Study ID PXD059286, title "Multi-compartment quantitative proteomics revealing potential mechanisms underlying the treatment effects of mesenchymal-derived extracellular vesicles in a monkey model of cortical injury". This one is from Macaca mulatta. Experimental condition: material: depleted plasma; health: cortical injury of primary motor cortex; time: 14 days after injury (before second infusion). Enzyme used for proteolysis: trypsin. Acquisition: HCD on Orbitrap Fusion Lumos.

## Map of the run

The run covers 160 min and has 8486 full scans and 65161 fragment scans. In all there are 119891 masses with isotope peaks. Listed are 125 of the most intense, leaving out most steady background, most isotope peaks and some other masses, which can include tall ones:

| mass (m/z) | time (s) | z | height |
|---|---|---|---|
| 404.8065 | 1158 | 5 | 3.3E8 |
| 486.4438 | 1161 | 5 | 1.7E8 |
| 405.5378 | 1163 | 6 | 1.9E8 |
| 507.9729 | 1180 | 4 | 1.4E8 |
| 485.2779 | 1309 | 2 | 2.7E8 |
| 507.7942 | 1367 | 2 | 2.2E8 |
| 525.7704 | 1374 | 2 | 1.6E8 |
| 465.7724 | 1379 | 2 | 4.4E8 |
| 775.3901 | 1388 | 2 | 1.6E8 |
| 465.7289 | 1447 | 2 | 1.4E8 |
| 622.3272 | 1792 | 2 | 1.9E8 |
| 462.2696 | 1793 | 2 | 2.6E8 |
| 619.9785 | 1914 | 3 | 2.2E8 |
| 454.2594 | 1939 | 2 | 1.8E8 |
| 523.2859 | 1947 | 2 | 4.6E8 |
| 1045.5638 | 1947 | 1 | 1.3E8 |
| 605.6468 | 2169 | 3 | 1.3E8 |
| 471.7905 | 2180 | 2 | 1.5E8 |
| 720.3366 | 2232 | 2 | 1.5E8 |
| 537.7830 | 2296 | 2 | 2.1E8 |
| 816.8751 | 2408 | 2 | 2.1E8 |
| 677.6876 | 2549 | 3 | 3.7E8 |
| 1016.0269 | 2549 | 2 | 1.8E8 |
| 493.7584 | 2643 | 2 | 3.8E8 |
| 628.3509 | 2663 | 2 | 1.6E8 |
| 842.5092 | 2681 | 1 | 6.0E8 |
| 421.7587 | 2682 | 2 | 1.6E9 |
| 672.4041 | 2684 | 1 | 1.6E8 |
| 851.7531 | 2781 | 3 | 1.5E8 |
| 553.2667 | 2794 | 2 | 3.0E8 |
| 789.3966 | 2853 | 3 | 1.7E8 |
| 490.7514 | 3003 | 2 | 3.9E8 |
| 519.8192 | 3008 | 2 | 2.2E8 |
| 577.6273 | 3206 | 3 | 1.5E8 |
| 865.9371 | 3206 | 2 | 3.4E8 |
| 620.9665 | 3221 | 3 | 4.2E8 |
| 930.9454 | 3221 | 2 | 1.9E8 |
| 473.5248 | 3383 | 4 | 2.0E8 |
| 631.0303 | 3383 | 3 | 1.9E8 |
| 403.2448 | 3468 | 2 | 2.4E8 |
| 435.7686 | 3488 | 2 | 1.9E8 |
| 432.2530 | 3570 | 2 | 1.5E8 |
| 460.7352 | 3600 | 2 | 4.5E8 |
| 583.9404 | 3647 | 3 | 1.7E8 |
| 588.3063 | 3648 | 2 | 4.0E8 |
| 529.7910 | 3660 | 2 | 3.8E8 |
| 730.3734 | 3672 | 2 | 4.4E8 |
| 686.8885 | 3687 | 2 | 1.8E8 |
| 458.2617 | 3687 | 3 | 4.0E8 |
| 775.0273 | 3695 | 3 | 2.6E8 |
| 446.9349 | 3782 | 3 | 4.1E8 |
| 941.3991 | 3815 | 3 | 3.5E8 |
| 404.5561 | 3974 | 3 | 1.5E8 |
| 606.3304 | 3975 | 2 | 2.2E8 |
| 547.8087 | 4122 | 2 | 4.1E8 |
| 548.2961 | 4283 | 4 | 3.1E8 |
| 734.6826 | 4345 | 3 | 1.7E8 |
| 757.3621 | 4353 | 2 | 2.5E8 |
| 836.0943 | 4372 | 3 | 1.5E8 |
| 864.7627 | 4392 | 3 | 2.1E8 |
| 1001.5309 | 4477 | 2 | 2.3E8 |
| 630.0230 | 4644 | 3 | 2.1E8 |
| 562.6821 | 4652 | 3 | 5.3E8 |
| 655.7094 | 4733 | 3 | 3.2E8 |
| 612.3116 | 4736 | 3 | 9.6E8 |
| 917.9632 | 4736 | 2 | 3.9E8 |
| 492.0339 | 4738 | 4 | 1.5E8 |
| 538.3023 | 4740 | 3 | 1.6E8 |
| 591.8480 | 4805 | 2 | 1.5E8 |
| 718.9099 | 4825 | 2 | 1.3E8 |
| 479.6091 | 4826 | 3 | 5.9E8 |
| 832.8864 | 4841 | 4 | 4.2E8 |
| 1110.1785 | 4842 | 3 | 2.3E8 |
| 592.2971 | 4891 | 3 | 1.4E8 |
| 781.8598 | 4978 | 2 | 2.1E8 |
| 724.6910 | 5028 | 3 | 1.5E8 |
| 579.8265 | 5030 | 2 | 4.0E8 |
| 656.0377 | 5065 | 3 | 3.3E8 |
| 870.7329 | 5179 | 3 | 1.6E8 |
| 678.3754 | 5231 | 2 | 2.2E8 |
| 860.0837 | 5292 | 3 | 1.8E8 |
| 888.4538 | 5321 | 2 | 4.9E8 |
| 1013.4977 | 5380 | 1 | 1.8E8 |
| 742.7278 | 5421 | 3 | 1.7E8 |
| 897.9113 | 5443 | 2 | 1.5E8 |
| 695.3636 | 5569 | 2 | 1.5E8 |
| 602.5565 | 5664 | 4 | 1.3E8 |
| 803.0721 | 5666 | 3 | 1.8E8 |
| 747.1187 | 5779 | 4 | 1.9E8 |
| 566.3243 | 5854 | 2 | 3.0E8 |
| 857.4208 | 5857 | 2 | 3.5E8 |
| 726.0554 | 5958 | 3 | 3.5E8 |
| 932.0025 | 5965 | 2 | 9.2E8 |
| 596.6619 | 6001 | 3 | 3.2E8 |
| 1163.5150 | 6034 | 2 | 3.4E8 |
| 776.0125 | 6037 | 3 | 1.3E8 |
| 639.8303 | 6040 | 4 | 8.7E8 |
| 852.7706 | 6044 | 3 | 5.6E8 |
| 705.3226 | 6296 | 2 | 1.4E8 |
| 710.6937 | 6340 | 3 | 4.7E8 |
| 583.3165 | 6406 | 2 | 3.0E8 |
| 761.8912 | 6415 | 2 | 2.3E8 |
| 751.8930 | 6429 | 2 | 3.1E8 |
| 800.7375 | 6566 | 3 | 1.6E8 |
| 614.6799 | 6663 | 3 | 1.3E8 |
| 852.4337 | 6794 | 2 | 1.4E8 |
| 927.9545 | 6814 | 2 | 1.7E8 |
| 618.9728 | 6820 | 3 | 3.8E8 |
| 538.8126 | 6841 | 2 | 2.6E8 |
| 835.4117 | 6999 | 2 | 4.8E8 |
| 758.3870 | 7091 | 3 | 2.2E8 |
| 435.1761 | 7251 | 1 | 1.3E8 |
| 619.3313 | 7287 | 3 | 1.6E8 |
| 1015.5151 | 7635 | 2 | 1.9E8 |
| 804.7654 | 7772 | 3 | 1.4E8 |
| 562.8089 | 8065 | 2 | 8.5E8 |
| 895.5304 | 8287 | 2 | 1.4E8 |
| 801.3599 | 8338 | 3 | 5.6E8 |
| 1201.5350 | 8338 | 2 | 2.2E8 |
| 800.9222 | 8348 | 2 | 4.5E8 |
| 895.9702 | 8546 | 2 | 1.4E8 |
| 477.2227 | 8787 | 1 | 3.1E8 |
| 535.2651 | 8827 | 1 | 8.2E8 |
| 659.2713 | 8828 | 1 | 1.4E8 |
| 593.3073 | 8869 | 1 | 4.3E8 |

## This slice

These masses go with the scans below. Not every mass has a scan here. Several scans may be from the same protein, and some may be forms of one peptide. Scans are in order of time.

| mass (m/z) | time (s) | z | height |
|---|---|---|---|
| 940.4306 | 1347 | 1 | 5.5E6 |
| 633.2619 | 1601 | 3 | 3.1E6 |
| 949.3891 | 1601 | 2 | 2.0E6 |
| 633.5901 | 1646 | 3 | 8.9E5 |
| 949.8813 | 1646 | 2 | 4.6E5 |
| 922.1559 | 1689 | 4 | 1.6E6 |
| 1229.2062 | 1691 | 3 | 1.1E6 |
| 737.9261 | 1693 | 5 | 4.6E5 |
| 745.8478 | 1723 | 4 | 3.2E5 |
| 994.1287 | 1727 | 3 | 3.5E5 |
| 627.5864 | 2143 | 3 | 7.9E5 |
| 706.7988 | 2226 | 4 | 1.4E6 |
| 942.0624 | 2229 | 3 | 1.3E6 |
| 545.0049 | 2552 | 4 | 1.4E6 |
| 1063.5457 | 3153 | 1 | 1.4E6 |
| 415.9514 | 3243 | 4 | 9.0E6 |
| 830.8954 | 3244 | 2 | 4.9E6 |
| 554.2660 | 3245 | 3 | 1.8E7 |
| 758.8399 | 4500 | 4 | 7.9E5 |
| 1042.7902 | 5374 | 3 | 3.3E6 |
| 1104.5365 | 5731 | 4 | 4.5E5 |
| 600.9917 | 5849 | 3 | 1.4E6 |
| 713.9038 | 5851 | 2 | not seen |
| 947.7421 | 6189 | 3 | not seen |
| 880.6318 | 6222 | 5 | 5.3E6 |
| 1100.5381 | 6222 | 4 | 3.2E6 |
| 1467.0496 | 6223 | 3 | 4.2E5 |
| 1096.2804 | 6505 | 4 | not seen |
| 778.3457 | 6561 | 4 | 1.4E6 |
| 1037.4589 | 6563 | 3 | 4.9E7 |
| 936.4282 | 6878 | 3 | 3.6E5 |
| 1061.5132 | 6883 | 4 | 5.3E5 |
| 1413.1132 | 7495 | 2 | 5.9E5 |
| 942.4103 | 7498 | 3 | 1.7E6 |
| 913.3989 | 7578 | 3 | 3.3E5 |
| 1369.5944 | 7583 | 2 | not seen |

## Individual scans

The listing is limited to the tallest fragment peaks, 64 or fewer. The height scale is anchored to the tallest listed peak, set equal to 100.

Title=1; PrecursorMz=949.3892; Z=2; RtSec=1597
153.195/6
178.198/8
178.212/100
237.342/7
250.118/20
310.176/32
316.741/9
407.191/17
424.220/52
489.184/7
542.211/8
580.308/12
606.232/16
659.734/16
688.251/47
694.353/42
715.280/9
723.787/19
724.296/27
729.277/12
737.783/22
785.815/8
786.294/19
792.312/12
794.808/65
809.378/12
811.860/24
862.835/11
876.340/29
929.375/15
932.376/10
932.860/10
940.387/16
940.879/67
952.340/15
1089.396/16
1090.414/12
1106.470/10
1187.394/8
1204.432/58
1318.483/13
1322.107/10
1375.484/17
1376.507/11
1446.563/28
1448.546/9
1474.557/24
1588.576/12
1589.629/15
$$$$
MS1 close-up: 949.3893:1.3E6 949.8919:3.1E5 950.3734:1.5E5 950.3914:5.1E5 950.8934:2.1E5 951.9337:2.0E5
Peak annotations: y2 at 310.176 | y3-NH3 at 407.191 | y3 at 424.220 | y5 at 580.308 | b5 at 606.232 | b10++ at 659.734 | b11++ at 688.251 | y6 at 694.353 | b12-NH3++ at 729.277 | b12++ at 737.783 | b13-NH3++ at 786.294 | b6 at 792.312 | b13++ at 794.808 | y7 at 809.378 | y13++ at 811.860 | b14++ at 876.340 | prec-H2O++ at 940.387 | prec-NH3++ at 940.879 | b7 at 952.340 | b8 at 1089.396 | y9 at 1106.470 | b9-NH3 at 1187.394 | b9 at 1204.432 | b10 at 1318.483 | b11 at 1375.484 | a12 at 1446.563 | b12 at 1474.557
Proposed peptides:
- C(cam)DSSRWC(cam)HDNGVNYK (near certain)
From: Fibronectin (FN1, G7N8U7)

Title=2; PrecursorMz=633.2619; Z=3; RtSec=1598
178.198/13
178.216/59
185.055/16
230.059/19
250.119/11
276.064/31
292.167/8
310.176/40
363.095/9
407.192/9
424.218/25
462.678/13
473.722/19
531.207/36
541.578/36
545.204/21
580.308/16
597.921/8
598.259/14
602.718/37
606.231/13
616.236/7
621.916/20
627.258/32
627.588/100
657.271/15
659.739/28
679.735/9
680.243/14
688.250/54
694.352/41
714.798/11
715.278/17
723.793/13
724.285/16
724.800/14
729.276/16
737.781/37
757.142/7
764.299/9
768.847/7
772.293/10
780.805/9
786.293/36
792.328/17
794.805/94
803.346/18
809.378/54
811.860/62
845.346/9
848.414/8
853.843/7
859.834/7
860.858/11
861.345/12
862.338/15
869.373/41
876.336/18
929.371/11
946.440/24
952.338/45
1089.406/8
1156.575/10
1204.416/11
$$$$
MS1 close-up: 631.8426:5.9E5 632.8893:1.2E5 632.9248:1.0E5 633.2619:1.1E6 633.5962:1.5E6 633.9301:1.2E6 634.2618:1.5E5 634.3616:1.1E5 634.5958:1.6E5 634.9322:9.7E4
The same neutral mass as scan 1, at another charge and at about the same time. Shared peaks include scan 1's b13++, b14++, y2, y3, y5, y6, y7 and y13++.
Peak annotations: b2 at 276.064 | y2-H2O at 292.167 | y2 at 310.176 | b3 at 363.095 | y3-NH3 at 407.192 | y3 at 424.218 | y8++ at 473.722 | y13+++ at 541.578 | b8++ at 545.204 | y5 at 580.308 | b9++ at 602.718 | b5 at 606.231 | prec-H2O+++ at 627.258 | prec-NH3+++ at 627.588 | b10++ at 659.739 | b11-NH3++ at 679.735 | b11++ at 688.250 | y6 at 694.352 | b12-NH3++ at 729.276 | b12++ at 737.781 | b13-NH3++ at 786.293 | b13++ at 794.805 | y13-NH3++ at 803.346 | y7 at 809.378 | y13++ at 811.860 | y14-NH3++ at 860.858 | y14++ at 869.373 | b14++ at 876.336 | y8 at 946.440 | b7 at 952.338 | b8 at 1089.406 | b9 at 1204.416
Proposed peptides:
- C(cam)DSSRWC(cam)HDNGVNYK (near certain)
From: Fibronectin (FN1, G7N8U7)

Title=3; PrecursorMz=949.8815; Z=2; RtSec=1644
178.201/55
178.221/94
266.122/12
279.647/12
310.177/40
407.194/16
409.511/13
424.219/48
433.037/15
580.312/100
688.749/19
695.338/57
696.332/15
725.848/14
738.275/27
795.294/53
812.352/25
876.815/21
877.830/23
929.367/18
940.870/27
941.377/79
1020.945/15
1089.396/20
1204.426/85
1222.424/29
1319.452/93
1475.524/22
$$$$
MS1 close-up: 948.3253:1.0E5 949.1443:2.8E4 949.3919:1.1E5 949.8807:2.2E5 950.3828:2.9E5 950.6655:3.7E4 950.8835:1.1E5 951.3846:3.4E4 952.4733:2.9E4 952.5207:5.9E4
Compared with scan 2, this peptide measures about 0.98 Da heavier. Recurring here: scan 2's b8, b9, y2, y3 and y5. Shifted by that mass, divided by the ion's charge: that scan's b11++ to 688.749, b12++ to 738.275, b13++ to 795.294, b14++ to 876.815, y6 to 695.338.
Peak annotations: y2 at 310.177 | y3-NH3 at 407.194 | y3 at 424.219 | y5 at 580.312 | b11++ at 688.749 | y6 at 695.338 | b12++ at 738.275 | b13++ at 795.294 | y13++ at 812.352 | b14++ at 876.815 | prec-H2O++ at 940.870 | prec-NH3++ at 941.377 | b8 at 1089.396 | b9 at 1204.426 | b10 at 1319.452 | b12 at 1475.524
Proposed peptides:
- C(cam)DSSRWC(cam)HDN(deam)GVNYK (near certain)
From: Fibronectin (FN1, G7N8U7)

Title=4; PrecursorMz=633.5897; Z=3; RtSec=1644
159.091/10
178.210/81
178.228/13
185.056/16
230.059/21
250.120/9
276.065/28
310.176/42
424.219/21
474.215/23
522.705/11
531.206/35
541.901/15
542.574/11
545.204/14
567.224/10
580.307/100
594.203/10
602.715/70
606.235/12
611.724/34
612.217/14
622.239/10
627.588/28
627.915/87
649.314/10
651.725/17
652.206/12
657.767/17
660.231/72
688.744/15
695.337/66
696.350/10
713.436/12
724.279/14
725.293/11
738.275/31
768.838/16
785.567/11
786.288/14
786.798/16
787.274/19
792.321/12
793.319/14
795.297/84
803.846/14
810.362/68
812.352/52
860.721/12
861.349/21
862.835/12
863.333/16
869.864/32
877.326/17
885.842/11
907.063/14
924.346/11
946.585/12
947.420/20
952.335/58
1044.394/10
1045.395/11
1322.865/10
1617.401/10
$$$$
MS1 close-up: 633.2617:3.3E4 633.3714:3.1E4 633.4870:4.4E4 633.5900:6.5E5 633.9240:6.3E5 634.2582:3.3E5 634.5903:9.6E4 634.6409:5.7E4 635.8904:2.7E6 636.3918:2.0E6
Same neutral mass as scan 3, in a different charge state and at about the same time. Shared peaks include that scan's b11++, b12++, b13++, y2, y3, y5, y6 and y13++.
Peak annotations: Imm-W at 159.091 | b2 at 276.065 | y2 at 310.176 | y3 at 424.219 | y8++ at 474.215 | y13+++ at 541.901 | b8++ at 545.204 | y5 at 580.307 | b9-NH3++ at 594.203 | b9++ at 602.715 | b5 at 606.235 | prec-H2O+++ at 627.588 | prec-NH3+++ at 627.915 | b10++ at 660.231 | b11++ at 688.744 | y6 at 695.337 | b12++ at 738.275 | y12++ at 768.838 | b13-H2O++ at 786.288 | b13++ at 795.297 | y13-NH3++ at 803.846 | y7 at 810.362 | y13++ at 812.352 | y14-NH3++ at 861.349 | y14++ at 869.864 | a7 at 924.346 | y8 at 947.420 | b7 at 952.335
Proposed peptides:
- C(cam)DSSRWC(cam)HDN(deam)GVNYK (near certain)
From: Fibronectin (FN1, G7N8U7)

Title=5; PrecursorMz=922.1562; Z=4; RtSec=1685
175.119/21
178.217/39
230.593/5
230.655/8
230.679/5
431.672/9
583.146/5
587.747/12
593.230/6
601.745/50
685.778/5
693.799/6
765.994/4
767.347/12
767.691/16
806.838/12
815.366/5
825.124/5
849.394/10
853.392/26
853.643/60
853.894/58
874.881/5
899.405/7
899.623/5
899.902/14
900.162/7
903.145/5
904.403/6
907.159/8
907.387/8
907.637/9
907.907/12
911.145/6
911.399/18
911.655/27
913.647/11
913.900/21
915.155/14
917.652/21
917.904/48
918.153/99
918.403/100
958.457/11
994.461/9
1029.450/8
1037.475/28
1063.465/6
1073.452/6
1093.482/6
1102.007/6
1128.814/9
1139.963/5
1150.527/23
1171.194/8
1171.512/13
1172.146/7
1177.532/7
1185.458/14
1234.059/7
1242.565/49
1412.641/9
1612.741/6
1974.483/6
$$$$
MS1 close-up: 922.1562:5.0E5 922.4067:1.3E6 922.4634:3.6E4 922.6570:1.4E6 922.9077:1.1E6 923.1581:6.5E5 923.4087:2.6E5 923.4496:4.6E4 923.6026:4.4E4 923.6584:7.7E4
Peak annotations: y1 at 175.119 | b6++ at 431.672 | b10-NH3++ at 593.230 | b10++ at 601.745 | y19+++ at 767.347 | b14++ at 806.838 | y12++ at 815.366 | y29++++ at 853.392 | y29++++ iso1 at 853.643 | y29++++ iso2 at 853.894 | y14-NH3++ at 899.405 | y14-NH3++ iso1 at 899.902 | y14++ at 907.907 | prec-H2O++++ at 917.652 | prec-NH3++++ at 917.904 | prec-NH3++++ iso1 at 918.153 | prec-NH3++++ iso2 at 918.403 | y15++ at 958.457 | y17++ at 1037.475 | b9 at 1073.452 | y18-NH3++ at 1093.482 | y18++ at 1102.007 | y19++ at 1150.527 | b10-NH3 at 1185.458 | y21-NH3++ at 1234.059 | y21++ at 1242.565 | y25++ at 1412.641 | y12-NH3 at 1612.741
Proposed peptides:
- C(cam)DNC(cam)RRPGGEPSPEGTTGQSYNQYSQRYHQR (very likely)
From: Fibronectin (FN1, G7N8U7)

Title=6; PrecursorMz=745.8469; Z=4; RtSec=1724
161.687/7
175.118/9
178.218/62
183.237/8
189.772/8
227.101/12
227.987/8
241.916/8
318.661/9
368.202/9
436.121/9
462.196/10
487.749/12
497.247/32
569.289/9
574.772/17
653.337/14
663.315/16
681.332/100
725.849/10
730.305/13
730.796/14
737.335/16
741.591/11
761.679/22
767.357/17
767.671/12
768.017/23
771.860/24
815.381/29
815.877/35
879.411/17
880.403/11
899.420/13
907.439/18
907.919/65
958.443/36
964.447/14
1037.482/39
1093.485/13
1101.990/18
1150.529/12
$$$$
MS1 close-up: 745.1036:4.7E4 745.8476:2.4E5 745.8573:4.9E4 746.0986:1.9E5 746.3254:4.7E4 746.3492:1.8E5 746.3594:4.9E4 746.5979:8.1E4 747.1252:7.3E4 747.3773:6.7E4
Compared with scan 5, the neutral mass is about 705.24 Da lighter. The peaks in common include scan 5's y1, y12++, y14++, y15++, y17++, y18++, y19++ and y19+++.
Peak annotations: y1 at 175.118 | int. EP at 227.101 | b4 at 368.202 | y7++ at 487.749 | b5 at 497.247 | y8++ at 569.289 | b12-H2O++ at 574.772 | a7 at 653.337 | b7-H2O at 663.315 | b7 at 681.332 | prec-NH3++++ at 741.591 | y19+++ at 767.357 | y11++ at 771.860 | y12++ at 815.381 | y12++ iso1 at 815.877 | y13++ at 879.411 | y14-NH3++ at 899.420 | b9 at 907.439 | y14++ at 907.919 | y15++ at 958.443 | b10 at 964.447 | y17++ at 1037.482 | y18-NH3++ at 1093.485 | y18++ at 1101.990 | y19++ at 1150.529
Proposed peptides:
- RPGGEPSPEGTTGQSYNQYSQRYHQR (near certain)
From: Fibronectin (FN1, G7N8U7)

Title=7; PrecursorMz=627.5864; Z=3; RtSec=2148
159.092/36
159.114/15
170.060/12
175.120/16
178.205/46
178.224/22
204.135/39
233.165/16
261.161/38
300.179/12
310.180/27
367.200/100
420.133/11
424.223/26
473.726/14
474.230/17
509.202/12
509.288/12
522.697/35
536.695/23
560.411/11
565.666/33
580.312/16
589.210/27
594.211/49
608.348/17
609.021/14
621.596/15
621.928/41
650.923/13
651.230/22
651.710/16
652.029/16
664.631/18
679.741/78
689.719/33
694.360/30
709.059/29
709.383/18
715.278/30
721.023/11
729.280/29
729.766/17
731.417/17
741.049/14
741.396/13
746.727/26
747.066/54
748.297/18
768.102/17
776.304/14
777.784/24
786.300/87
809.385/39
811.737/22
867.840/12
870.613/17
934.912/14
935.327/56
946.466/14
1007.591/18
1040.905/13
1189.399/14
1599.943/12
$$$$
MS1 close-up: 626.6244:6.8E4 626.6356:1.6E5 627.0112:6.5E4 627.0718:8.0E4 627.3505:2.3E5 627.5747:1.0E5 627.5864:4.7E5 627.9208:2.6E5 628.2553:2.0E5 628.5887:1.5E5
Against scan 1, this peptide measures about 17.03 Da lighter. Recurring here: scan 1's y2, y3, y5, y6 and y7. Moved by the same mass, divided by the ion's charge: scan 1's b5 to 589.210, b7 to 935.327, b10++ to 651.230, b11++ to 679.741, b12++ to 729.280.
Peak annotations: Imm-W at 159.092 | y2 at 310.180 | y3 at 424.223 | y8++ at 473.726 | y8++ iso1 at 474.230 | b8++ at 536.695 | y5 at 580.312 | b5 at 589.210 | b9++ at 594.211 | prec-H2O+++ at 621.596 | b10++ at 651.230 | b11++ at 679.741 | y6 at 694.360 | b12++ at 729.280 | b13-NH3++ at 777.784 | b13++ at 786.300 | y7 at 809.385 | b14++ at 867.840 | b7 at 935.327
Proposed peptides:
- C(pyrocam)DSSRWC(cam)HDNGVNYK (likely)
From: Fibronectin (FN1, G7N8U7), if the peptide is right

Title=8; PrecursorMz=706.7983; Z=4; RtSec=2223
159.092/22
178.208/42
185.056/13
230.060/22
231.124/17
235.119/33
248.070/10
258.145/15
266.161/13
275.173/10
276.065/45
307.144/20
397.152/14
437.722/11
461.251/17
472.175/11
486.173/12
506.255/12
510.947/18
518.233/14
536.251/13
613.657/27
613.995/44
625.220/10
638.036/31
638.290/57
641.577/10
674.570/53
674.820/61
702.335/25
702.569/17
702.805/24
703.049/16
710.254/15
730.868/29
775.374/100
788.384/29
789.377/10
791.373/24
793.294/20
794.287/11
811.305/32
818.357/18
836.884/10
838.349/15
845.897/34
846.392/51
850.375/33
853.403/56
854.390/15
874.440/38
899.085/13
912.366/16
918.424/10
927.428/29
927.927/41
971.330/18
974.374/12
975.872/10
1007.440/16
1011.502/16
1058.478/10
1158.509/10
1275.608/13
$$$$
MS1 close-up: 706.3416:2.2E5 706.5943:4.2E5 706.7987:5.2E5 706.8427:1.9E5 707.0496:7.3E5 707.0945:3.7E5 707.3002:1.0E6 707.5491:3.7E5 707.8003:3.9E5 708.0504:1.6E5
Peak annotations: Imm-W at 159.092 | int. PH at 235.119 | a2 at 248.070 | y2-NH3 at 258.145 | y2 at 275.173 | b2 at 276.065 | b7-H2O++ at 397.152 | y7++ at 437.722 | y3 at 461.251 | b8++ at 486.173 | y8++ at 506.255 | b10++ at 625.220 | y21++++ at 638.036 | y21++++ iso1 at 638.290 | b6 at 710.254 | y12++ at 730.868 | y6 at 775.374 | y13++ at 788.384 | b7-H2O at 793.294 | b7 at 811.305 | y14-H2O++ at 836.884 | y14++ at 845.897 | y14++ iso1 at 846.392 | y21+++ at 850.375 | y7 at 874.440 | y15-H2O++ at 918.424 | y15++ at 927.428 | y15++ iso1 at 927.927 | b8 at 971.330 | b16++ at 975.872 | y16++ at 1007.440 | y8 at 1011.502 | y10 at 1275.608
Proposed peptides:
- C(cam)DPHEATC(cam)YDDGKTYHVGEQWQK (near certain)
From: Fibronectin (FN1, G7N8U7)

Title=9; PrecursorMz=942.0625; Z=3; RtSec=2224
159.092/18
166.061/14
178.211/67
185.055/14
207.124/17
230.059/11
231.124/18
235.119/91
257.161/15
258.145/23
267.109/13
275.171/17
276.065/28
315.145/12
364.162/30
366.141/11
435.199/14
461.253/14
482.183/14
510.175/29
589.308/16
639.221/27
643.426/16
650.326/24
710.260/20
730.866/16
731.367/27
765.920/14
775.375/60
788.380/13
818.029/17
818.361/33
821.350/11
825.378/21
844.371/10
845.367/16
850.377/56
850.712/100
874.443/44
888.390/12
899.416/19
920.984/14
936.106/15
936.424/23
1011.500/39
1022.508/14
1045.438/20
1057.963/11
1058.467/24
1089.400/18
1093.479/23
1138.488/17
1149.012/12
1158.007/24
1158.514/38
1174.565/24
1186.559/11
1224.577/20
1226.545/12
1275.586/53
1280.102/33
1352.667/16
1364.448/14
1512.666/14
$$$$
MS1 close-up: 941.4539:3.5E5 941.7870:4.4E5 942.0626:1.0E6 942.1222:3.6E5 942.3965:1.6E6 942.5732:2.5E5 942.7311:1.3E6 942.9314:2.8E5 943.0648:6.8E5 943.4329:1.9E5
The same neutral mass as scan 8, in a different charge state and at about the same time. Recurring here: that scan's y2, y3, y6, y7, y8, y12++, y13++ and y21+++.
Peak annotations: Imm-W at 159.092 | y2-H2O at 257.161 | y2-NH3 at 258.145 | y2 at 275.171 | b2 at 276.065 | int. PHE at 364.162 | int. PHEA at 435.199 | y3 at 461.253 | a4 at 482.183 | b4 at 510.175 | y4 at 589.308 | b5 at 639.221 | b6 at 710.260 | y12++ at 730.866 | y12++ iso1 at 731.367 | y6 at 775.375 | y13++ at 788.380 | y20+++ at 818.029 | y20+++ iso1 at 818.361 | y21+++ at 850.377 | y21+++ iso1 at 850.712 | y7 at 874.443 | y8 at 1011.500 | y17++ at 1057.963 | y17++ iso1 at 1058.467 | y18++ at 1093.479 | y19-H2O++ at 1149.012 | y19++ at 1158.007 | y19++ iso1 at 1158.514 | y9 at 1174.565 | y20++ at 1226.545 | b11 at 1364.448
Proposed peptides:
- C(cam)DPHEATC(cam)YDDGKTYHVGEQWQK (near certain)
From: Fibronectin (FN1, G7N8U7)

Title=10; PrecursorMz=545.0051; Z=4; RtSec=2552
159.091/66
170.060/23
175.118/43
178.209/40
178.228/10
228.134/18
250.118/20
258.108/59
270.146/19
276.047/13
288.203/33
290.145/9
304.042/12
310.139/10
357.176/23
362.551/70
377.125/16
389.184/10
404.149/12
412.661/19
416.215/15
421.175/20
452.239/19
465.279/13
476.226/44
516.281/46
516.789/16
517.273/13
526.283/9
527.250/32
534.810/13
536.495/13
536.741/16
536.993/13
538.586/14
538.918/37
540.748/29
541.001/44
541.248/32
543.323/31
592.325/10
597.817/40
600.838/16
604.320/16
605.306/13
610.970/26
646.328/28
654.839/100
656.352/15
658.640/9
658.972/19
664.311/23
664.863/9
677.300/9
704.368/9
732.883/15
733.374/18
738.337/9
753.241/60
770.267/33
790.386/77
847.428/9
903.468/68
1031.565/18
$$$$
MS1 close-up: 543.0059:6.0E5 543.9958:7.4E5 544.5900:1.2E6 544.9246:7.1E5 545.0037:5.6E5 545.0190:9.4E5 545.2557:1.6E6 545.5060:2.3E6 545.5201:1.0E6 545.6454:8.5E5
Peak annotations: Imm-W at 159.091 | y1 at 175.118 | y2 at 290.145 | b6-NH3++ at 377.125 | y7++ at 452.239 | y3 at 476.226 | y8++ at 516.281 | prec-NH3++++ at 540.748 | prec-NH3++++ iso1 at 541.001 | prec-NH3++++ iso2 at 541.248 | y9++ at 597.817 | y4 at 604.320 | y15+++ at 610.970 | y10-NH3++ at 646.328 | y10++ at 654.839 | y16+++ at 664.311 | y11++ at 704.368 | y12++ at 732.883 | b6-NH3 at 753.241 | b6 at 770.267 | y6 at 790.386 | y14++ at 847.428 | y7 at 903.468 | y8 at 1031.565
Proposed peptides:
- WC(cam)HDNGVNYKIGEKWDR (near certain)
From: Fibronectin (FN1, G7N8U7)

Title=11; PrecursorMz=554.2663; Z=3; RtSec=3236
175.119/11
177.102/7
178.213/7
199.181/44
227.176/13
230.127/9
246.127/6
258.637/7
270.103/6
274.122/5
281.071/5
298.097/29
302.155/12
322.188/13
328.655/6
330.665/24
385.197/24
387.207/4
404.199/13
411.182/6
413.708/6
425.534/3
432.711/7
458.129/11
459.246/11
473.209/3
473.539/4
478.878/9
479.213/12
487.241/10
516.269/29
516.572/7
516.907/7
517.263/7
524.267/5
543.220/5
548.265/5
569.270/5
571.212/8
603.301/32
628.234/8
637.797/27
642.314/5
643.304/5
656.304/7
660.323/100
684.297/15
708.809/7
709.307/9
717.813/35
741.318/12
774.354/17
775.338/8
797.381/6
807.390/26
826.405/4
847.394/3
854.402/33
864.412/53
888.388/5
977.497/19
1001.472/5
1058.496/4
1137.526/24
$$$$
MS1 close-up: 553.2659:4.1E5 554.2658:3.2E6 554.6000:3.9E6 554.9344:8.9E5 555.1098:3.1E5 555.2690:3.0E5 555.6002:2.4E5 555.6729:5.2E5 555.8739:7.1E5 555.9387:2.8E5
Peak annotations: y1 at 175.119 | a2 at 199.181 | b2 at 227.176 | y3++ at 230.127 | int. LC(cam)-CO at 246.127 | y4++ at 258.637 | int. C(cam)H-CO at 270.103 | int. LC(cam) at 274.122 | int. C(cam)H at 298.097 | y5++ at 302.155 | y2 at 322.188 | y6++ at 330.665 | b3 at 387.207 | y7++ at 404.199 | int. LC(cam)H at 411.182 | y11+++ at 425.534 | y8++ at 432.711 | int. C(cam)HC(cam) at 458.129 | y3 at 459.246 | y12+++ at 478.878 | y12+++ iso1 at 479.213 | y4 at 516.269 | y13+++ at 516.572 | y13+++ iso1 at 516.907 | b4 at 524.267 | prec-H2O+++ at 548.265 | y10++ at 569.270 | int. LC(cam)HC(cam) at 571.212 | y5 at 603.301 | y11++ at 637.797 | y6-H2O at 642.314 | a5 at 656.304 | y6 at 660.323 | b5 at 684.297 | y12-H2O++ at 708.809 | y12-H2O++ iso1 at 709.307 | y12++ at 717.813 | y13++ at 774.354 | b6 at 797.381 | y7 at 807.390 | a7 at 826.405 | b7 at 854.402 | y8 at 864.412 | y9 at 977.497 | b8 at 1001.472 | b9 at 1058.496 | y10 at 1137.526
Proposed peptides:
- LLC(cam)HC(cam)LGFGSGHFR (near certain)
From: Fibronectin (FN1, G7N8U7)

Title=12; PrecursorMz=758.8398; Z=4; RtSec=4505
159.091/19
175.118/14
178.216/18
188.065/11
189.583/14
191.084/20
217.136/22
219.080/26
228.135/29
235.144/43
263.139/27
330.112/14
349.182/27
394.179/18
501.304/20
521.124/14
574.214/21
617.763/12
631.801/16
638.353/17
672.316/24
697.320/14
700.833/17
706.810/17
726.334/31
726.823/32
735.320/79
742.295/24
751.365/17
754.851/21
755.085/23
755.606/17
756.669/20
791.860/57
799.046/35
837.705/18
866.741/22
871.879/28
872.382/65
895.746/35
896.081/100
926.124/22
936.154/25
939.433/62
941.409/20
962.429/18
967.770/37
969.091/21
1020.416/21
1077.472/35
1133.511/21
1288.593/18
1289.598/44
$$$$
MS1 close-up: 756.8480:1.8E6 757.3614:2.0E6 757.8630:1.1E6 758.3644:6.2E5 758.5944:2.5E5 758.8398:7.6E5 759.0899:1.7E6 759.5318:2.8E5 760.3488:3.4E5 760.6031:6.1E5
Peak annotations: y1 at 175.118 | a2 at 191.084 | b2 at 219.080 | b3-H2O at 330.112 | y3 at 349.182 | y12++ at 706.810 | y13++ at 735.320 | y14++ at 791.860 | y22+++ at 866.741 | y15++ at 871.879 | y23+++ at 895.746 | y23+++ iso1 at 896.081 | y25+++ at 967.770 | y17++ at 1020.416 | y19++ at 1133.511
Proposed peptides:
- MSESGFKLLC(cam)HC(cam)LGFGSGHFRC(cam)DSSR (very likely)
From: Fibronectin (FN1, G7N8U7)

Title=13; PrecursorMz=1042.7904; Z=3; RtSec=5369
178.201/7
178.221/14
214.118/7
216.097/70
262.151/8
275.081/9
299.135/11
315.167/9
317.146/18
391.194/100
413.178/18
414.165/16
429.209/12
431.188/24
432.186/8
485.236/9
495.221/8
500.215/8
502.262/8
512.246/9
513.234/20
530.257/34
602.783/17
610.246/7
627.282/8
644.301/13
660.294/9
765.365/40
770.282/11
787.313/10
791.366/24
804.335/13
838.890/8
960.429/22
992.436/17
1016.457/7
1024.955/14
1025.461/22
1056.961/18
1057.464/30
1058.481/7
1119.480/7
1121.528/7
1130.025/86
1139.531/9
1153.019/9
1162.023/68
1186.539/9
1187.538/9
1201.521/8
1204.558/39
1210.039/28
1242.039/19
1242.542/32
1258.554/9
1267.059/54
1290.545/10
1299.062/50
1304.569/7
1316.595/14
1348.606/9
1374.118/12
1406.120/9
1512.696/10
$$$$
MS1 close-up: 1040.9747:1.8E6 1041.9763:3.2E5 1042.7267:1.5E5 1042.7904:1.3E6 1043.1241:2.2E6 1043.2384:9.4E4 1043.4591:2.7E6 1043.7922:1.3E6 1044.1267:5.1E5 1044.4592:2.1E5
Peak annotations: int. NV at 214.118 | b2 at 216.097 | int. NC(cam) at 275.081 | b3-H2O at 299.135 | int. TNV at 315.167 | b3 at 317.146 | y3 at 391.194 | b4-H2O at 413.178 | b4-NH3 at 414.165 | int. NTNV at 429.209 | b4 at 431.188 | int. C(cam)PIE at 500.215 | a5 at 502.262 | b5-H2O at 512.246 | b5-NH3 at 513.234 | b5 at 530.257 | y10++ at 602.783 | b6 at 644.301 | y11++ at 660.294 | y13++ at 765.365 | b7-NH3 at 787.313 | y6 at 791.366 | b7 at 804.335 | y14++ at 838.890 | y16-CH4SO++ at 960.429 | y16++ at 992.436 | y17-CH4SO++ at 1024.955 | y17-CH4SO++ iso1 at 1025.461 | y17++ at 1056.961 | y17++ iso1 at 1057.464 | y19-CH4SO++ at 1130.025 | y19-H2O++ at 1153.019 | y19++ at 1162.023 | y10-H2O at 1186.539 | y10-NH3 at 1187.538 | y10 at 1204.558 | y20-CH4SO++ at 1210.039 | y20++ at 1242.039 | y20++ iso1 at 1242.542 | y21-CH4SO++ at 1267.059 | y21-NH3++ at 1290.545 | y21++ at 1299.062 | y22-CH4SO++ at 1316.595 | y22++ at 1348.606 | y13-NH3 at 1512.696
Proposed peptides:
- TNTNVNC(cam)PIEC(cam)FM(ox)PLDVQADREDSRE (near certain)
From: Fibronectin (FN1, G7N8U7)

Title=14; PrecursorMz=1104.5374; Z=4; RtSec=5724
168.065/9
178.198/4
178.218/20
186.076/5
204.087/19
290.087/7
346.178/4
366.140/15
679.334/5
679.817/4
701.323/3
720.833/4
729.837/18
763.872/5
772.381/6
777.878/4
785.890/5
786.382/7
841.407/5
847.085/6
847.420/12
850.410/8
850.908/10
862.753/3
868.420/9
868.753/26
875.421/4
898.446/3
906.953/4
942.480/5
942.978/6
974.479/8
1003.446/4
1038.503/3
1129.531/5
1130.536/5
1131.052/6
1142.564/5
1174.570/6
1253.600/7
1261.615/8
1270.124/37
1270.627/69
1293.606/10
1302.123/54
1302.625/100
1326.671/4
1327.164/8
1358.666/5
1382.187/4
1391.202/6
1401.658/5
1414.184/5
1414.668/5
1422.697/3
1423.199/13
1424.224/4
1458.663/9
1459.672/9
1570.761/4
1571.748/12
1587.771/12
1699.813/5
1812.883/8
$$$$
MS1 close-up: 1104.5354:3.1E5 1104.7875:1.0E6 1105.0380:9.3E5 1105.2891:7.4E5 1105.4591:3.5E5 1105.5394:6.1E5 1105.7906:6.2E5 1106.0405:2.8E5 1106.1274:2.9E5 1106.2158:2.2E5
Peak annotations: b3 at 346.178 | b13++ at 701.323 | b14-H2O++ at 720.833 | b14++ at 729.837 | b15++ at 786.382 | b16-H2O++ at 841.407 | b16++ at 850.410 | b16++ iso1 at 850.908 | y23+++ at 868.420 | y14++ at 875.421 | b17-NH3++ at 898.446 | b17++ at 906.953 | y16-CH4SO++ at 942.480 | y16-CH4SO++ iso1 at 942.978 | y16++ at 974.479 | y17++ at 1038.503 | b10 at 1129.531 | b10 iso1 at 1130.536 | y19++ at 1131.052 | y20-CH4SO++ at 1142.564 | y20++ at 1174.570 | y22++ at 1253.600 | y23-CH4SO++ at 1270.124 | y23-CH4SO++ iso1 at 1270.627 | y23-NH3++ at 1293.606 | y23++ at 1302.123 | y23++ iso1 at 1302.625 | y24-CH4SO++ at 1326.671 | y24-CH4SO++ iso1 at 1327.164 | y24++ at 1358.666 | b13 at 1401.658 | y25-NH3++ at 1414.184 | y25++ at 1422.697 | b14 at 1458.663 | b14 iso1 at 1459.672 | b15 at 1571.748 | b16 at 1699.813 | b17 at 1812.883
Proposed peptides:
- TPFITHPGYDTGNGIQLPGTSGQQPTVGQQM(ox)IFEEHGFRR (very likely)
From: Fibronectin (FN1, G7N8U7)

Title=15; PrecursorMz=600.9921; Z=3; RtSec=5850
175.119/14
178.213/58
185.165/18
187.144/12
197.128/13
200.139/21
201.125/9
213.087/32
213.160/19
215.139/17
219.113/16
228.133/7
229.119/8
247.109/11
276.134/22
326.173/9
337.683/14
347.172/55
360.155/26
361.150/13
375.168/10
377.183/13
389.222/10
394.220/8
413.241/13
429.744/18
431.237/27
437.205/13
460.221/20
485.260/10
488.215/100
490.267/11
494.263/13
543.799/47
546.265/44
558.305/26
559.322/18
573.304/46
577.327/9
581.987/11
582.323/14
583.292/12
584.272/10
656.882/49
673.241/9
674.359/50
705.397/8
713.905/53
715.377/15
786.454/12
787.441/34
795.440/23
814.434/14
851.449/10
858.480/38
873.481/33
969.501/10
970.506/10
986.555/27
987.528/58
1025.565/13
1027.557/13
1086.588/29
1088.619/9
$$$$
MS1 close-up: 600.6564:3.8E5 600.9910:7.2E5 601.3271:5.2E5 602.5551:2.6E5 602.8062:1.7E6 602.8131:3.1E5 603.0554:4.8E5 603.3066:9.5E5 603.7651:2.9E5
Peak annotations: y1 at 175.119 | int. IV-CO at 185.165 | int. NI-CO at 200.139 | int. VE-CO at 201.125 | int. IV at 213.160 | int. T(-h2o)Y-CO at 219.113 | int. NI at 228.133 | int. VE at 229.119 | int. T(-h2o)Y at 247.109 | y5++ at 337.683 | a4 at 347.172 | int. T(-h2o)YN at 361.150 | b4 at 375.168 | y6++ at 394.220 | int. IVEA at 413.241 | y7++ at 429.744 | y3 at 431.237 | y8-H2O++ at 485.260 | y8++ at 494.263 | y9++ at 543.799 | y4 at 546.265 | y14+++ at 558.305 | y15+++ at 581.987 | y15+++ iso1 at 582.323 | y11++ at 656.882 | y5 at 674.359 | y12-NH3++ at 705.397 | y12++ at 713.905 | b7 at 715.377 | a8 at 786.454 | y6 at 787.441 | y13++ at 795.440 | b8 at 814.434 | y7 at 858.480 | y8-H2O at 969.501 | y8-NH3 at 970.506 | y8 at 987.528 | y9 at 1086.588
Proposed peptides:
- GAT(-h2o)YNIIVEALKDQQR (very likely)
From: Fibronectin (FN1, G7N8U7)

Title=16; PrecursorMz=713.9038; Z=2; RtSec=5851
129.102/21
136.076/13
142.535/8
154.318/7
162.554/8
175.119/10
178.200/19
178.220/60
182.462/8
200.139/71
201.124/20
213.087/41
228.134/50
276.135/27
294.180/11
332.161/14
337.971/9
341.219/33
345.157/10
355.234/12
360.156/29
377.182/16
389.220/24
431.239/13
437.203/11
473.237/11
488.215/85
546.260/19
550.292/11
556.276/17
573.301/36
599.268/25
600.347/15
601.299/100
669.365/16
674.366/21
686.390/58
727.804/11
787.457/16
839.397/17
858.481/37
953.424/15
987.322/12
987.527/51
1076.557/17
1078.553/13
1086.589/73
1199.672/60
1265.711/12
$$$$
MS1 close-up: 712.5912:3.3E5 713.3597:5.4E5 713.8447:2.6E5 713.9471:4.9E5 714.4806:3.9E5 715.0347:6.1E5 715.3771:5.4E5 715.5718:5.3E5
Compared with scan 15, this peptide measures about 374.16 Da lighter. Recurring here: that scan's y1, y3, y4, y5, y6, y7, y8 and y9. Moved by the same mass: scan 15's b7 to 341.219 (b3 here).
Peak annotations: y1 at 175.119 | a2 at 200.139 | b2 at 228.134 | b3 at 341.219 | y3 at 431.239 | y4 at 546.260 | y10++ at 600.347 | y5 at 674.366 | y6 at 787.457 | y7 at 858.481 | y8 at 987.527 | y9 at 1086.589 | y10 at 1199.672
Proposed peptides:
- NIIVEALKDQQR (near certain)
From: Fibronectin (FN1, G7N8U7)

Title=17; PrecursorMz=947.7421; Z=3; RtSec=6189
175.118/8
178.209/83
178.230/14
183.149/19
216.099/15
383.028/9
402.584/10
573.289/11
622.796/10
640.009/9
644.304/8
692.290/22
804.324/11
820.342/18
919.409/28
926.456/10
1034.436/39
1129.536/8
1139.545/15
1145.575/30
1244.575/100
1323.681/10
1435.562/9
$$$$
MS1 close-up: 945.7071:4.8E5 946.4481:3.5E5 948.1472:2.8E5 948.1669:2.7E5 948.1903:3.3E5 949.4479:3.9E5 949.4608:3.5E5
Against scan 13, the neutral mass is about 285.14 Da lighter. Recurring here: scan 13's b2, b6 and b7. Shifted by that mass, divided by the ion's charge: that scan's y10 to 919.409 (y8 here), y13++ to 622.796 (y11++ here).
Peak annotations: b2 at 216.099 | y11++ at 622.796 | b6 at 644.304 | y6 at 692.290 | b7 at 804.324 | y7 at 820.342 | y8 at 919.409 | y9 at 1034.436 | y11 at 1244.575
Proposed peptides:
- TNTNVNC(cam)PIEC(cam)FM(ox)PLDVQADREDS (likely)
- TNTNVNC(cam)P(ox)IEC(cam)FMPLDVQADREDS (long shot)
The peaks do not settle the modification site.
From: Fibronectin (FN1, G7N8U7)

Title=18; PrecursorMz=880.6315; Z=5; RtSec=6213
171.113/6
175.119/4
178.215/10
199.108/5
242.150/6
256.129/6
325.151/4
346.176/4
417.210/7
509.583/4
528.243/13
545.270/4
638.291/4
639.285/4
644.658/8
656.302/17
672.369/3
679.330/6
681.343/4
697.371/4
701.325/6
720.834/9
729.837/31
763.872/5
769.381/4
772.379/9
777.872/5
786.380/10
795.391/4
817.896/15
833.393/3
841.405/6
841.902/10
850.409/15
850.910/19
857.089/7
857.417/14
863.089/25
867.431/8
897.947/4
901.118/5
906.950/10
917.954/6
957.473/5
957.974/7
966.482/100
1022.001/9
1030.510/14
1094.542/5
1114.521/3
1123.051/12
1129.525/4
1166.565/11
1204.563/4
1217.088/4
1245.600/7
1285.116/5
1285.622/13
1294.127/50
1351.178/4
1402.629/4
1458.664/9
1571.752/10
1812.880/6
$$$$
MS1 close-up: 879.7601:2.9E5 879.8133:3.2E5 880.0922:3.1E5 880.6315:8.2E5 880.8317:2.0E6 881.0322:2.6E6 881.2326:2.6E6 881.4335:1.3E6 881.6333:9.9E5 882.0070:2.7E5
Compared with scan 14, the neutral mass is about 16.00 Da lighter. Recurring here: scan 14's b13++, b14, b14++, b15, b15++, b16++, b17 and b17++. Shifted by that mass, divided by the ion's charge: that scan's y14++ to 867.431, y16++ to 966.482, y17++ to 1030.510, y19++ to 1123.051, y20++ to 1166.565.
Peak annotations: a2 at 171.113 | y1 at 175.119 | b2 at 199.108 | int. IQ at 242.150 | int. PGT at 256.129 | b3 at 346.176 | int. PGTSGQ at 528.243 | y16+++ at 644.658 | y5 at 672.369 | b6 at 697.371 | b13++ at 701.325 | b14-H2O++ at 720.834 | b14++ at 729.837 | b15-NH3++ at 777.872 | b15++ at 786.380 | y13++ at 817.896 | b16-H2O++ at 841.405 | b16-NH3++ at 841.902 | b16++ at 850.409 | b16++ iso1 at 850.910 | y23+++ at 863.089 | y14++ at 867.431 | b17-H2O++ at 897.947 | b17++ at 906.950 | y15++ at 917.954 | y16-H2O++ at 957.473 | y16-NH3++ at 957.974 | y16++ at 966.482 | y17-NH3++ at 1022.001 | y17++ at 1030.510 | y18++ at 1094.542 | y19++ at 1123.051 | b10 at 1129.525 | y20++ at 1166.565 | y21++ at 1217.088 | y22++ at 1245.600 | y23-H2O++ at 1285.116 | y23-NH3++ at 1285.622 | y23++ at 1294.127 | b14 at 1458.664 | b15 at 1571.752 | b17 at 1812.880
Proposed peptides:
- TPFITHPGYDTGNGIQLPGTSGQQPTVGQQMIFEEHGFRR (near certain)
From: Fibronectin (FN1, G7N8U7)

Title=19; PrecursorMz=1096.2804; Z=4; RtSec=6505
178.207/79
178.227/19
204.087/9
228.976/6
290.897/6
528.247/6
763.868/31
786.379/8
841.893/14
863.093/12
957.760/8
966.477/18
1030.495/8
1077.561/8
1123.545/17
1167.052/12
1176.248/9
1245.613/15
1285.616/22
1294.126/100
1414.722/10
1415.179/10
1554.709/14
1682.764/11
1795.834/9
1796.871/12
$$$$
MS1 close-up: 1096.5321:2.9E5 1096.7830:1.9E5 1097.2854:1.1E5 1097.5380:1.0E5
Peak annotations: b15++ at 786.379 | b16++ at 841.893 | y23+++ at 863.093 | y16++ at 966.477 | y17++ at 1030.495 | y31+++ at 1123.545 | y22++ at 1245.613 | y23-NH3++ at 1285.616 | y23++ at 1294.126 | b15-NH3 at 1554.709 | b16 at 1682.764 | b17 at 1795.834
Proposed peptides:
- TPFITHPGYDTGNGIQ(-nh3)LPGTSGQQPTVGQQMIFEEHGFRR (long shot)
- TPFITHPGYDTGN(-nh3)GIQLPGTSGQQPTVGQQMIFEEHGFRR (long shot)
The peaks do not settle the modification site.
From: Fibronectin (FN1, G7N8U7), if the peptide is right

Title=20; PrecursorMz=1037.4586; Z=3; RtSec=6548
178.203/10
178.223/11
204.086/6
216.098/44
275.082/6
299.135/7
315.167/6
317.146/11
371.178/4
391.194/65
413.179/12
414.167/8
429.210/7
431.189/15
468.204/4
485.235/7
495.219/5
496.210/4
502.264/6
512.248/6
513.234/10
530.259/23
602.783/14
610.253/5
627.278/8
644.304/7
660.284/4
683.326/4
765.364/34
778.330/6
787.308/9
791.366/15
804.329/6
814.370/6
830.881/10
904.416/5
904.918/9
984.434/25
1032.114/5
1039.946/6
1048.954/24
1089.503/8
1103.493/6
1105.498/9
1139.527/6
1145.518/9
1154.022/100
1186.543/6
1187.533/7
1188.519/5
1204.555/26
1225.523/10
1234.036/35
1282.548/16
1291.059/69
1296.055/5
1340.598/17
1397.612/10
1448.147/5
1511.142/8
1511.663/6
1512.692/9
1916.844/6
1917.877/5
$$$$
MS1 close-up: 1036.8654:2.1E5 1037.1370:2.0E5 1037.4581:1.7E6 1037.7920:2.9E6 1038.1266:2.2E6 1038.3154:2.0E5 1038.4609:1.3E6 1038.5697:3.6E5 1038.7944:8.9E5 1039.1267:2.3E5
Against scan 13, the neutral mass is about 16.00 Da lighter. The peaks in common include that scan's b5, b6, b7, y3, y6, y10, y10++ and y13++. Shifted by that mass, divided by the ion's charge: scan 13's y14++ to 830.881, y16++ to 984.434, y17++ to 1048.954, y19++ to 1154.022, y20++ to 1234.036.
Peak annotations: b2 at 216.098 | int. NC(cam) at 275.082 | b3-H2O at 299.135 | int. TNV at 315.167 | b3 at 317.146 | y3 at 391.194 | b4-H2O at 413.179 | b4-NH3 at 414.167 | int. NTNV at 429.210 | b4 at 431.189 | a5 at 502.264 | b5-H2O at 512.248 | b5-NH3 at 513.234 | b5 at 530.259 | y10++ at 602.783 | b6-NH3 at 627.278 | b6 at 644.304 | y13++ at 765.364 | int. PIEC(cam)FM at 778.330 | b7-NH3 at 787.308 | y6 at 791.366 | b7 at 804.329 | y14++ at 830.881 | y15++ at 904.416 | y15++ iso1 at 904.918 | y16++ at 984.434 | y17-H2O++ at 1039.946 | y17++ at 1048.954 | y9 at 1105.498 | y19-NH3++ at 1145.518 | y19++ at 1154.022 | y10-H2O at 1186.543 | y10-NH3 at 1187.533 | y10 at 1204.555 | y20-NH3++ at 1225.523 | y20++ at 1234.036 | y21-NH3++ at 1282.548 | y21++ at 1291.059 | y22++ at 1340.598 | y23++ at 1397.612 | y24++ at 1448.147 | y13-NH3 at 1512.692
Proposed peptides:
- TNTNVNC(cam)PIEC(cam)FMPLDVQADREDSRE (near certain)
From: Fibronectin (FN1, G7N8U7)

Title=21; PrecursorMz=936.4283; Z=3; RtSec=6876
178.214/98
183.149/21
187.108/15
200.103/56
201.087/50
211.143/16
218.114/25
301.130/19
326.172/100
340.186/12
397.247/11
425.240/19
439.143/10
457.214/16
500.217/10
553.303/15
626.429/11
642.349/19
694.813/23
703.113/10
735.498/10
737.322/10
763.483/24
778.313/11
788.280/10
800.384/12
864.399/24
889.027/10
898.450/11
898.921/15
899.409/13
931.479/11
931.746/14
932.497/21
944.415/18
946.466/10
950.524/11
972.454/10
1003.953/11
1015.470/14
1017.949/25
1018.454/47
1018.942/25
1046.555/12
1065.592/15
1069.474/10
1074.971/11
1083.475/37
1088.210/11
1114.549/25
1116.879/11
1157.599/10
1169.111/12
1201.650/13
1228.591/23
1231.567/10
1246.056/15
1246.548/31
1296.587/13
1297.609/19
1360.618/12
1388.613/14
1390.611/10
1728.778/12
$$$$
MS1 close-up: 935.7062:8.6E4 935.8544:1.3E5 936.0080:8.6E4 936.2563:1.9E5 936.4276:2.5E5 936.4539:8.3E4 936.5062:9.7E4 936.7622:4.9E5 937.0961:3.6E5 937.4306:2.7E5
Peak annotations: y2-H2O at 200.103 | y2-NH3 at 201.087 | y2 at 218.114 | b2 at 301.130 | int. PLD at 326.172 | int. PIE at 340.186 | int. PLDV at 425.240 | int. MPLD at 457.214 | int. C(cam)PIE at 500.217 | int. PLDVQ at 553.303 | y6 at 642.349 | b11++ at 694.813 | b6 at 800.384 | b14++ at 864.399 | b15++ at 944.415 | b8 at 1015.470 | b16++ at 1017.949 | b16++ iso1 at 1018.454 | b17-NH3++ at 1074.971 | b17++ at 1083.475 | b9 at 1114.549 | b10 at 1228.591 | b20++ at 1246.056 | b20++ iso1 at 1246.548 | a11 at 1360.618 | b11 at 1388.613
Proposed peptides:
- YHQRTNTNVNC(cam)PIEC(cam)FMPLDVQA (near certain)
From: Fibronectin (FN1, G7N8U7)

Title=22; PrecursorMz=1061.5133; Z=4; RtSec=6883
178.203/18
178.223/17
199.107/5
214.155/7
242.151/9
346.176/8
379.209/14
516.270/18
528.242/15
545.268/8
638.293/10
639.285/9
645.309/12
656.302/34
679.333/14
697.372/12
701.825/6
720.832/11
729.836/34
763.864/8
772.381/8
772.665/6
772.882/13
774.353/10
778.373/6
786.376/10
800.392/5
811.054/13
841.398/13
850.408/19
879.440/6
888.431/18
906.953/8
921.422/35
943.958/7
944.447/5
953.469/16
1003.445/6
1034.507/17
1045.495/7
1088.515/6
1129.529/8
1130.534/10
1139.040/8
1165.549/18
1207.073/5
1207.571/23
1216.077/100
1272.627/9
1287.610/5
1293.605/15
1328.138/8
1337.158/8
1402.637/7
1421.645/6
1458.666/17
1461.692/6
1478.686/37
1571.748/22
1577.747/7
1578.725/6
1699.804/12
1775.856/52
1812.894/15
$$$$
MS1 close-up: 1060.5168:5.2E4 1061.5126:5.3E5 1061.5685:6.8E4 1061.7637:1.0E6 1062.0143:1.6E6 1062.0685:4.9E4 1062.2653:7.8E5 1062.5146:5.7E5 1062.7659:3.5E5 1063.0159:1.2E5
Relative to scan 18, the neutral mass is about 156.10 Da lighter. Recurring here: scan 18's b10, b14, b14++, b15, b15++, b16++, b17 and b17++. Shifted by that mass, divided by the ion's charge: scan 18's y5 to 516.270 (y4 here), y16++ to 888.431 (y15++ here), y20++ to 1088.515 (y19++ here), y21++ to 1139.040 (y20++ here), y23++ to 1216.077 (y22++ here).
Peak annotations: b2 at 199.107 | int. IQ-CO at 214.155 | int. IQ at 242.151 | b3 at 346.176 | y3 at 379.209 | y4 at 516.270 | int. PGTSGQ at 528.242 | y5 at 645.309 | b6 at 697.372 | b14-H2O++ at 720.832 | b14++ at 729.836 | y6 at 774.353 | b15++ at 786.376 | y22+++ at 811.054 | b16-H2O++ at 841.398 | b16++ at 850.408 | y15++ at 888.431 | b17++ at 906.953 | y7 at 921.422 | y8 at 1034.507 | y19++ at 1088.515 | b10 at 1129.529 | y20-NH3++ at 1130.534 | y20++ at 1139.040 | y9 at 1165.549 | y22-H2O++ at 1207.073 | y22-NH3++ at 1207.571 | y22++ at 1216.077 | y23++ at 1272.627 | b12 at 1287.610 | y10 at 1293.605 | y24-NH3++ at 1328.138 | b14 at 1458.666 | y12 at 1478.686 | b15 at 1571.748 | y13 at 1577.747 | b16 at 1699.804 | y15 at 1775.856 | b17 at 1812.894
Proposed peptides:
- TPFITHPGYDTGNGIQLPGTSGQQPTVGQQMIFEEHGFR (near certain)
From: Fibronectin (FN1, G7N8U7)

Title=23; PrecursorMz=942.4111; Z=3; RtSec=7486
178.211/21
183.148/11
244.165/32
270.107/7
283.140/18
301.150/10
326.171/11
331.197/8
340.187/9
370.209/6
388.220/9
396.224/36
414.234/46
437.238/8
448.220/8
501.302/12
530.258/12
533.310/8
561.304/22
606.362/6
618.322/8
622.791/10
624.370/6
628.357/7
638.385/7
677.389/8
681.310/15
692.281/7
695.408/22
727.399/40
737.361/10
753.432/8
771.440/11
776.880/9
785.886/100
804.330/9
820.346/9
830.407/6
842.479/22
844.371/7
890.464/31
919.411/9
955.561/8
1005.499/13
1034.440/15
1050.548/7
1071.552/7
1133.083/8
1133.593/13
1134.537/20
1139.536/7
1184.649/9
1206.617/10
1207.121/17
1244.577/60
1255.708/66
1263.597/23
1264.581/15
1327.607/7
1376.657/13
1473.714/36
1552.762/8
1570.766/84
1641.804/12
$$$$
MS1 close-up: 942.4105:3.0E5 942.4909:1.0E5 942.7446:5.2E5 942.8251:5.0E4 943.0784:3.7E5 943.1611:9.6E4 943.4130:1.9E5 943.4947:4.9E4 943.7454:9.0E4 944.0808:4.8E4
Compared with scan 20, the neutral mass is about 285.14 Da lighter. Recurring here: scan 20's b5 and b7. Shifted by that mass, divided by the ion's charge: scan 20's y9 to 820.346 (y7 here), y10 to 919.411 (y8 here), y13++ to 622.791 (y11++ here).
Peak annotations: b5 at 530.258 | y11++ at 622.791 | y6 at 692.281 | b7 at 804.330 | y7 at 820.346 | y8 at 919.411 | y9 at 1034.440 | y11 at 1244.577
Proposed peptides:
- TNTNVNC(cam)PIEC(cam)FMPLDVQADREDS (very likely)
From: Fibronectin (FN1, G7N8U7)

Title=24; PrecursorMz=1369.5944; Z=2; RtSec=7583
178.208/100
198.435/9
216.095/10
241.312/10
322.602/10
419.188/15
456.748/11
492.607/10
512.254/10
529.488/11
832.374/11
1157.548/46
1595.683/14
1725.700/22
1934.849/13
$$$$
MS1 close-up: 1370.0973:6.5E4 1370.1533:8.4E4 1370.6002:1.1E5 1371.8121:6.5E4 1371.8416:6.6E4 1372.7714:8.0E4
Compared with scan 20, the neutral mass is about 372.18 Da lighter. The peaks in common include that scan's b2. Moved by the same mass: that scan's y6 to 419.188 (y3 here), y10 to 832.374 (y7 here).
Peak annotations: b2 at 216.095 | y3 at 419.188 | b5-H2O at 512.254 | y7 at 832.374 | y10 at 1157.548 | y13 at 1595.683 | y16 at 1934.849
Proposed peptides:
- TNTNVNC(cam)PIEC(cam)FMPLDVQADRED (very likely)
From: Fibronectin (FN1, G7N8U7)

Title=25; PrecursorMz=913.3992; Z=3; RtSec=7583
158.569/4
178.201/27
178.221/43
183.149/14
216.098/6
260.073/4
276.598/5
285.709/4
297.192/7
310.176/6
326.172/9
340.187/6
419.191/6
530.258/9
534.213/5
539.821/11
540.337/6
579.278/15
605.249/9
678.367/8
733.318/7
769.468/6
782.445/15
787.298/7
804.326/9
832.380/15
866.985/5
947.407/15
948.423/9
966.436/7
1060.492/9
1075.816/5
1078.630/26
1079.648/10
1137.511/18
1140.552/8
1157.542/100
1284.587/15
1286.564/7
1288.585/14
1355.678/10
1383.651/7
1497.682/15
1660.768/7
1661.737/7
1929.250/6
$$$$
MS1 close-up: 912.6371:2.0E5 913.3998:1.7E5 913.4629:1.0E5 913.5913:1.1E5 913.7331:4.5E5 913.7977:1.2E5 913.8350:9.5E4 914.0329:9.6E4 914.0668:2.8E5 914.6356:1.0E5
Same neutral mass as scan 24, in a different charge state and at about the same time. Shared peaks include that scan's b2, y3, y7 and y10.
Peak annotations: b2 at 216.098 | int. PLD at 326.172 | int. PIE at 340.187 | y3 at 419.191 | b5 at 530.258 | y4 at 534.213 | y10++ at 579.278 | y5 at 605.249 | y6 at 733.318 | b7-NH3 at 787.298 | b7 at 804.326 | y7 at 832.380 | y8 at 947.407 | y9 at 1060.492 | y10 at 1157.542 | y11 at 1288.585
Proposed peptides:
- TNTNVNC(cam)PIEC(cam)FMPLDVQADRED (near certain)
From: Fibronectin (FN1, G7N8U7)

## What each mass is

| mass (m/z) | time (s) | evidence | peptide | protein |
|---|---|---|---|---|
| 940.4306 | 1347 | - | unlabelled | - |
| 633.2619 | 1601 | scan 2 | C(cam)DSSRWC(cam)HDNGVNYK | FN1 |
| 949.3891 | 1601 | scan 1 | C(cam)DSSRWC(cam)HDNGVNYK | FN1 |
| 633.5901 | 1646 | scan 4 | C(cam)DSSRWC(cam)HDN(deam)GVNYK | FN1 |
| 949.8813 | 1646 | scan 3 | C(cam)DSSRWC(cam)HDN(deam)GVNYK | FN1 |
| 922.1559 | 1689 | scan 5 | C(cam)DNC(cam)RRPGGEPSPEGTTGQSYNQYSQRYHQR | FN1 |
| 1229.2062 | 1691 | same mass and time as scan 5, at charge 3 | C(cam)DNC(cam)RRPGGEPSPEGTTGQSYNQYSQRYHQR | FN1 |
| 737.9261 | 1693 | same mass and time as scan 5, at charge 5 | C(cam)DNC(cam)RRPGGEPSPEGTTGQSYNQYSQRYHQR | FN1 |
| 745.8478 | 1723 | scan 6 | RPGGEPSPEGTTGQSYNQYSQRYHQR | FN1 |
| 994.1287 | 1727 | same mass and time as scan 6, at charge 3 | RPGGEPSPEGTTGQSYNQYSQRYHQR | FN1 |
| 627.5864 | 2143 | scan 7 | C(pyrocam)DSSRWC(cam)HDNGVNYK (uncertain) | FN1, if the peptide is right |
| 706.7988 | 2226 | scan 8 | C(cam)DPHEATC(cam)YDDGKTYHVGEQWQK | FN1 |
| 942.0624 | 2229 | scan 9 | C(cam)DPHEATC(cam)YDDGKTYHVGEQWQK | FN1 |
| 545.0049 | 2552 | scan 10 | WC(cam)HDNGVNYKIGEKWDR | FN1 |
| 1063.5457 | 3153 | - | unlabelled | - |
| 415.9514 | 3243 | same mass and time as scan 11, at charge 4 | LLC(cam)HC(cam)LGFGSGHFR | FN1 |
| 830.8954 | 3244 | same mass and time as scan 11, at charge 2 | LLC(cam)HC(cam)LGFGSGHFR | FN1 |
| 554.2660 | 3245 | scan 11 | LLC(cam)HC(cam)LGFGSGHFR | FN1 |
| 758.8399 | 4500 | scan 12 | MSESGFKLLC(cam)HC(cam)LGFGSGHFRC(cam)DSSR | FN1 |
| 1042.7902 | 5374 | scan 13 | TNTNVNC(cam)PIEC(cam)FM(ox)PLDVQADREDSRE | FN1 |
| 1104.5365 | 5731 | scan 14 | TPFITHPGYDTGNGIQLPGTSGQQPTVGQQM(ox)IFEEHGFRR | FN1 |
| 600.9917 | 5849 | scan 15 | GAT(-h2o)YNIIVEALKDQQR | FN1 |
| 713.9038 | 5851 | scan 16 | NIIVEALKDQQR | FN1 |
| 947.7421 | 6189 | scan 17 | TNTNVNC(cam)PIEC(cam)FM(ox)PLDVQADREDS (site uncertain) | FN1 |
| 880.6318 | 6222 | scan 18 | TPFITHPGYDTGNGIQLPGTSGQQPTVGQQMIFEEHGFRR | FN1 |
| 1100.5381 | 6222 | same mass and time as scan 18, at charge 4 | TPFITHPGYDTGNGIQLPGTSGQQPTVGQQMIFEEHGFRR | FN1 |
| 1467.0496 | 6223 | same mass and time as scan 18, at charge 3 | TPFITHPGYDTGNGIQLPGTSGQQPTVGQQMIFEEHGFRR | FN1 |
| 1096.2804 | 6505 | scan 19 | TPFITHPGYDTGNGIQ(-nh3)LPGTSGQQPTVGQQMIFEEHGFRR (only a guess) | FN1, if the peptide is right |
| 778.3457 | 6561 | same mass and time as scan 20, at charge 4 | TNTNVNC(cam)PIEC(cam)FMPLDVQADREDSRE | FN1 |
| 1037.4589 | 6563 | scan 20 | TNTNVNC(cam)PIEC(cam)FMPLDVQADREDSRE | FN1 |
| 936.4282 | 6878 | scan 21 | YHQRTNTNVNC(cam)PIEC(cam)FMPLDVQA | FN1 |
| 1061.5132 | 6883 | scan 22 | TPFITHPGYDTGNGIQLPGTSGQQPTVGQQMIFEEHGFR | FN1 |
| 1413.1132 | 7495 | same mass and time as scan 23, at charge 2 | TNTNVNC(cam)PIEC(cam)FMPLDVQADREDS | FN1 |
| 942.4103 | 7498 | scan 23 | TNTNVNC(cam)PIEC(cam)FMPLDVQADREDS | FN1 |
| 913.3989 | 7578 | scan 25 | TNTNVNC(cam)PIEC(cam)FMPLDVQADRED | FN1 |
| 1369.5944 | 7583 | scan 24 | TNTNVNC(cam)PIEC(cam)FMPLDVQADRED | FN1 |

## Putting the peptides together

- Scans 1, 2, 3, 4, 5, 6, 8, 9, 10, 11, 12, 13, 14, 15, 16, 17, 18, 20, 21, 22, 23, 24 and 25: 15 peptides of Fibronectin (FN1, G7N8U7). These scans cover residues 2111-2150, 2256-2271, 2315-2357, 2379-2401 and 2421-2477 of its 2477 residues. Scans 7 and 19 may belong here too.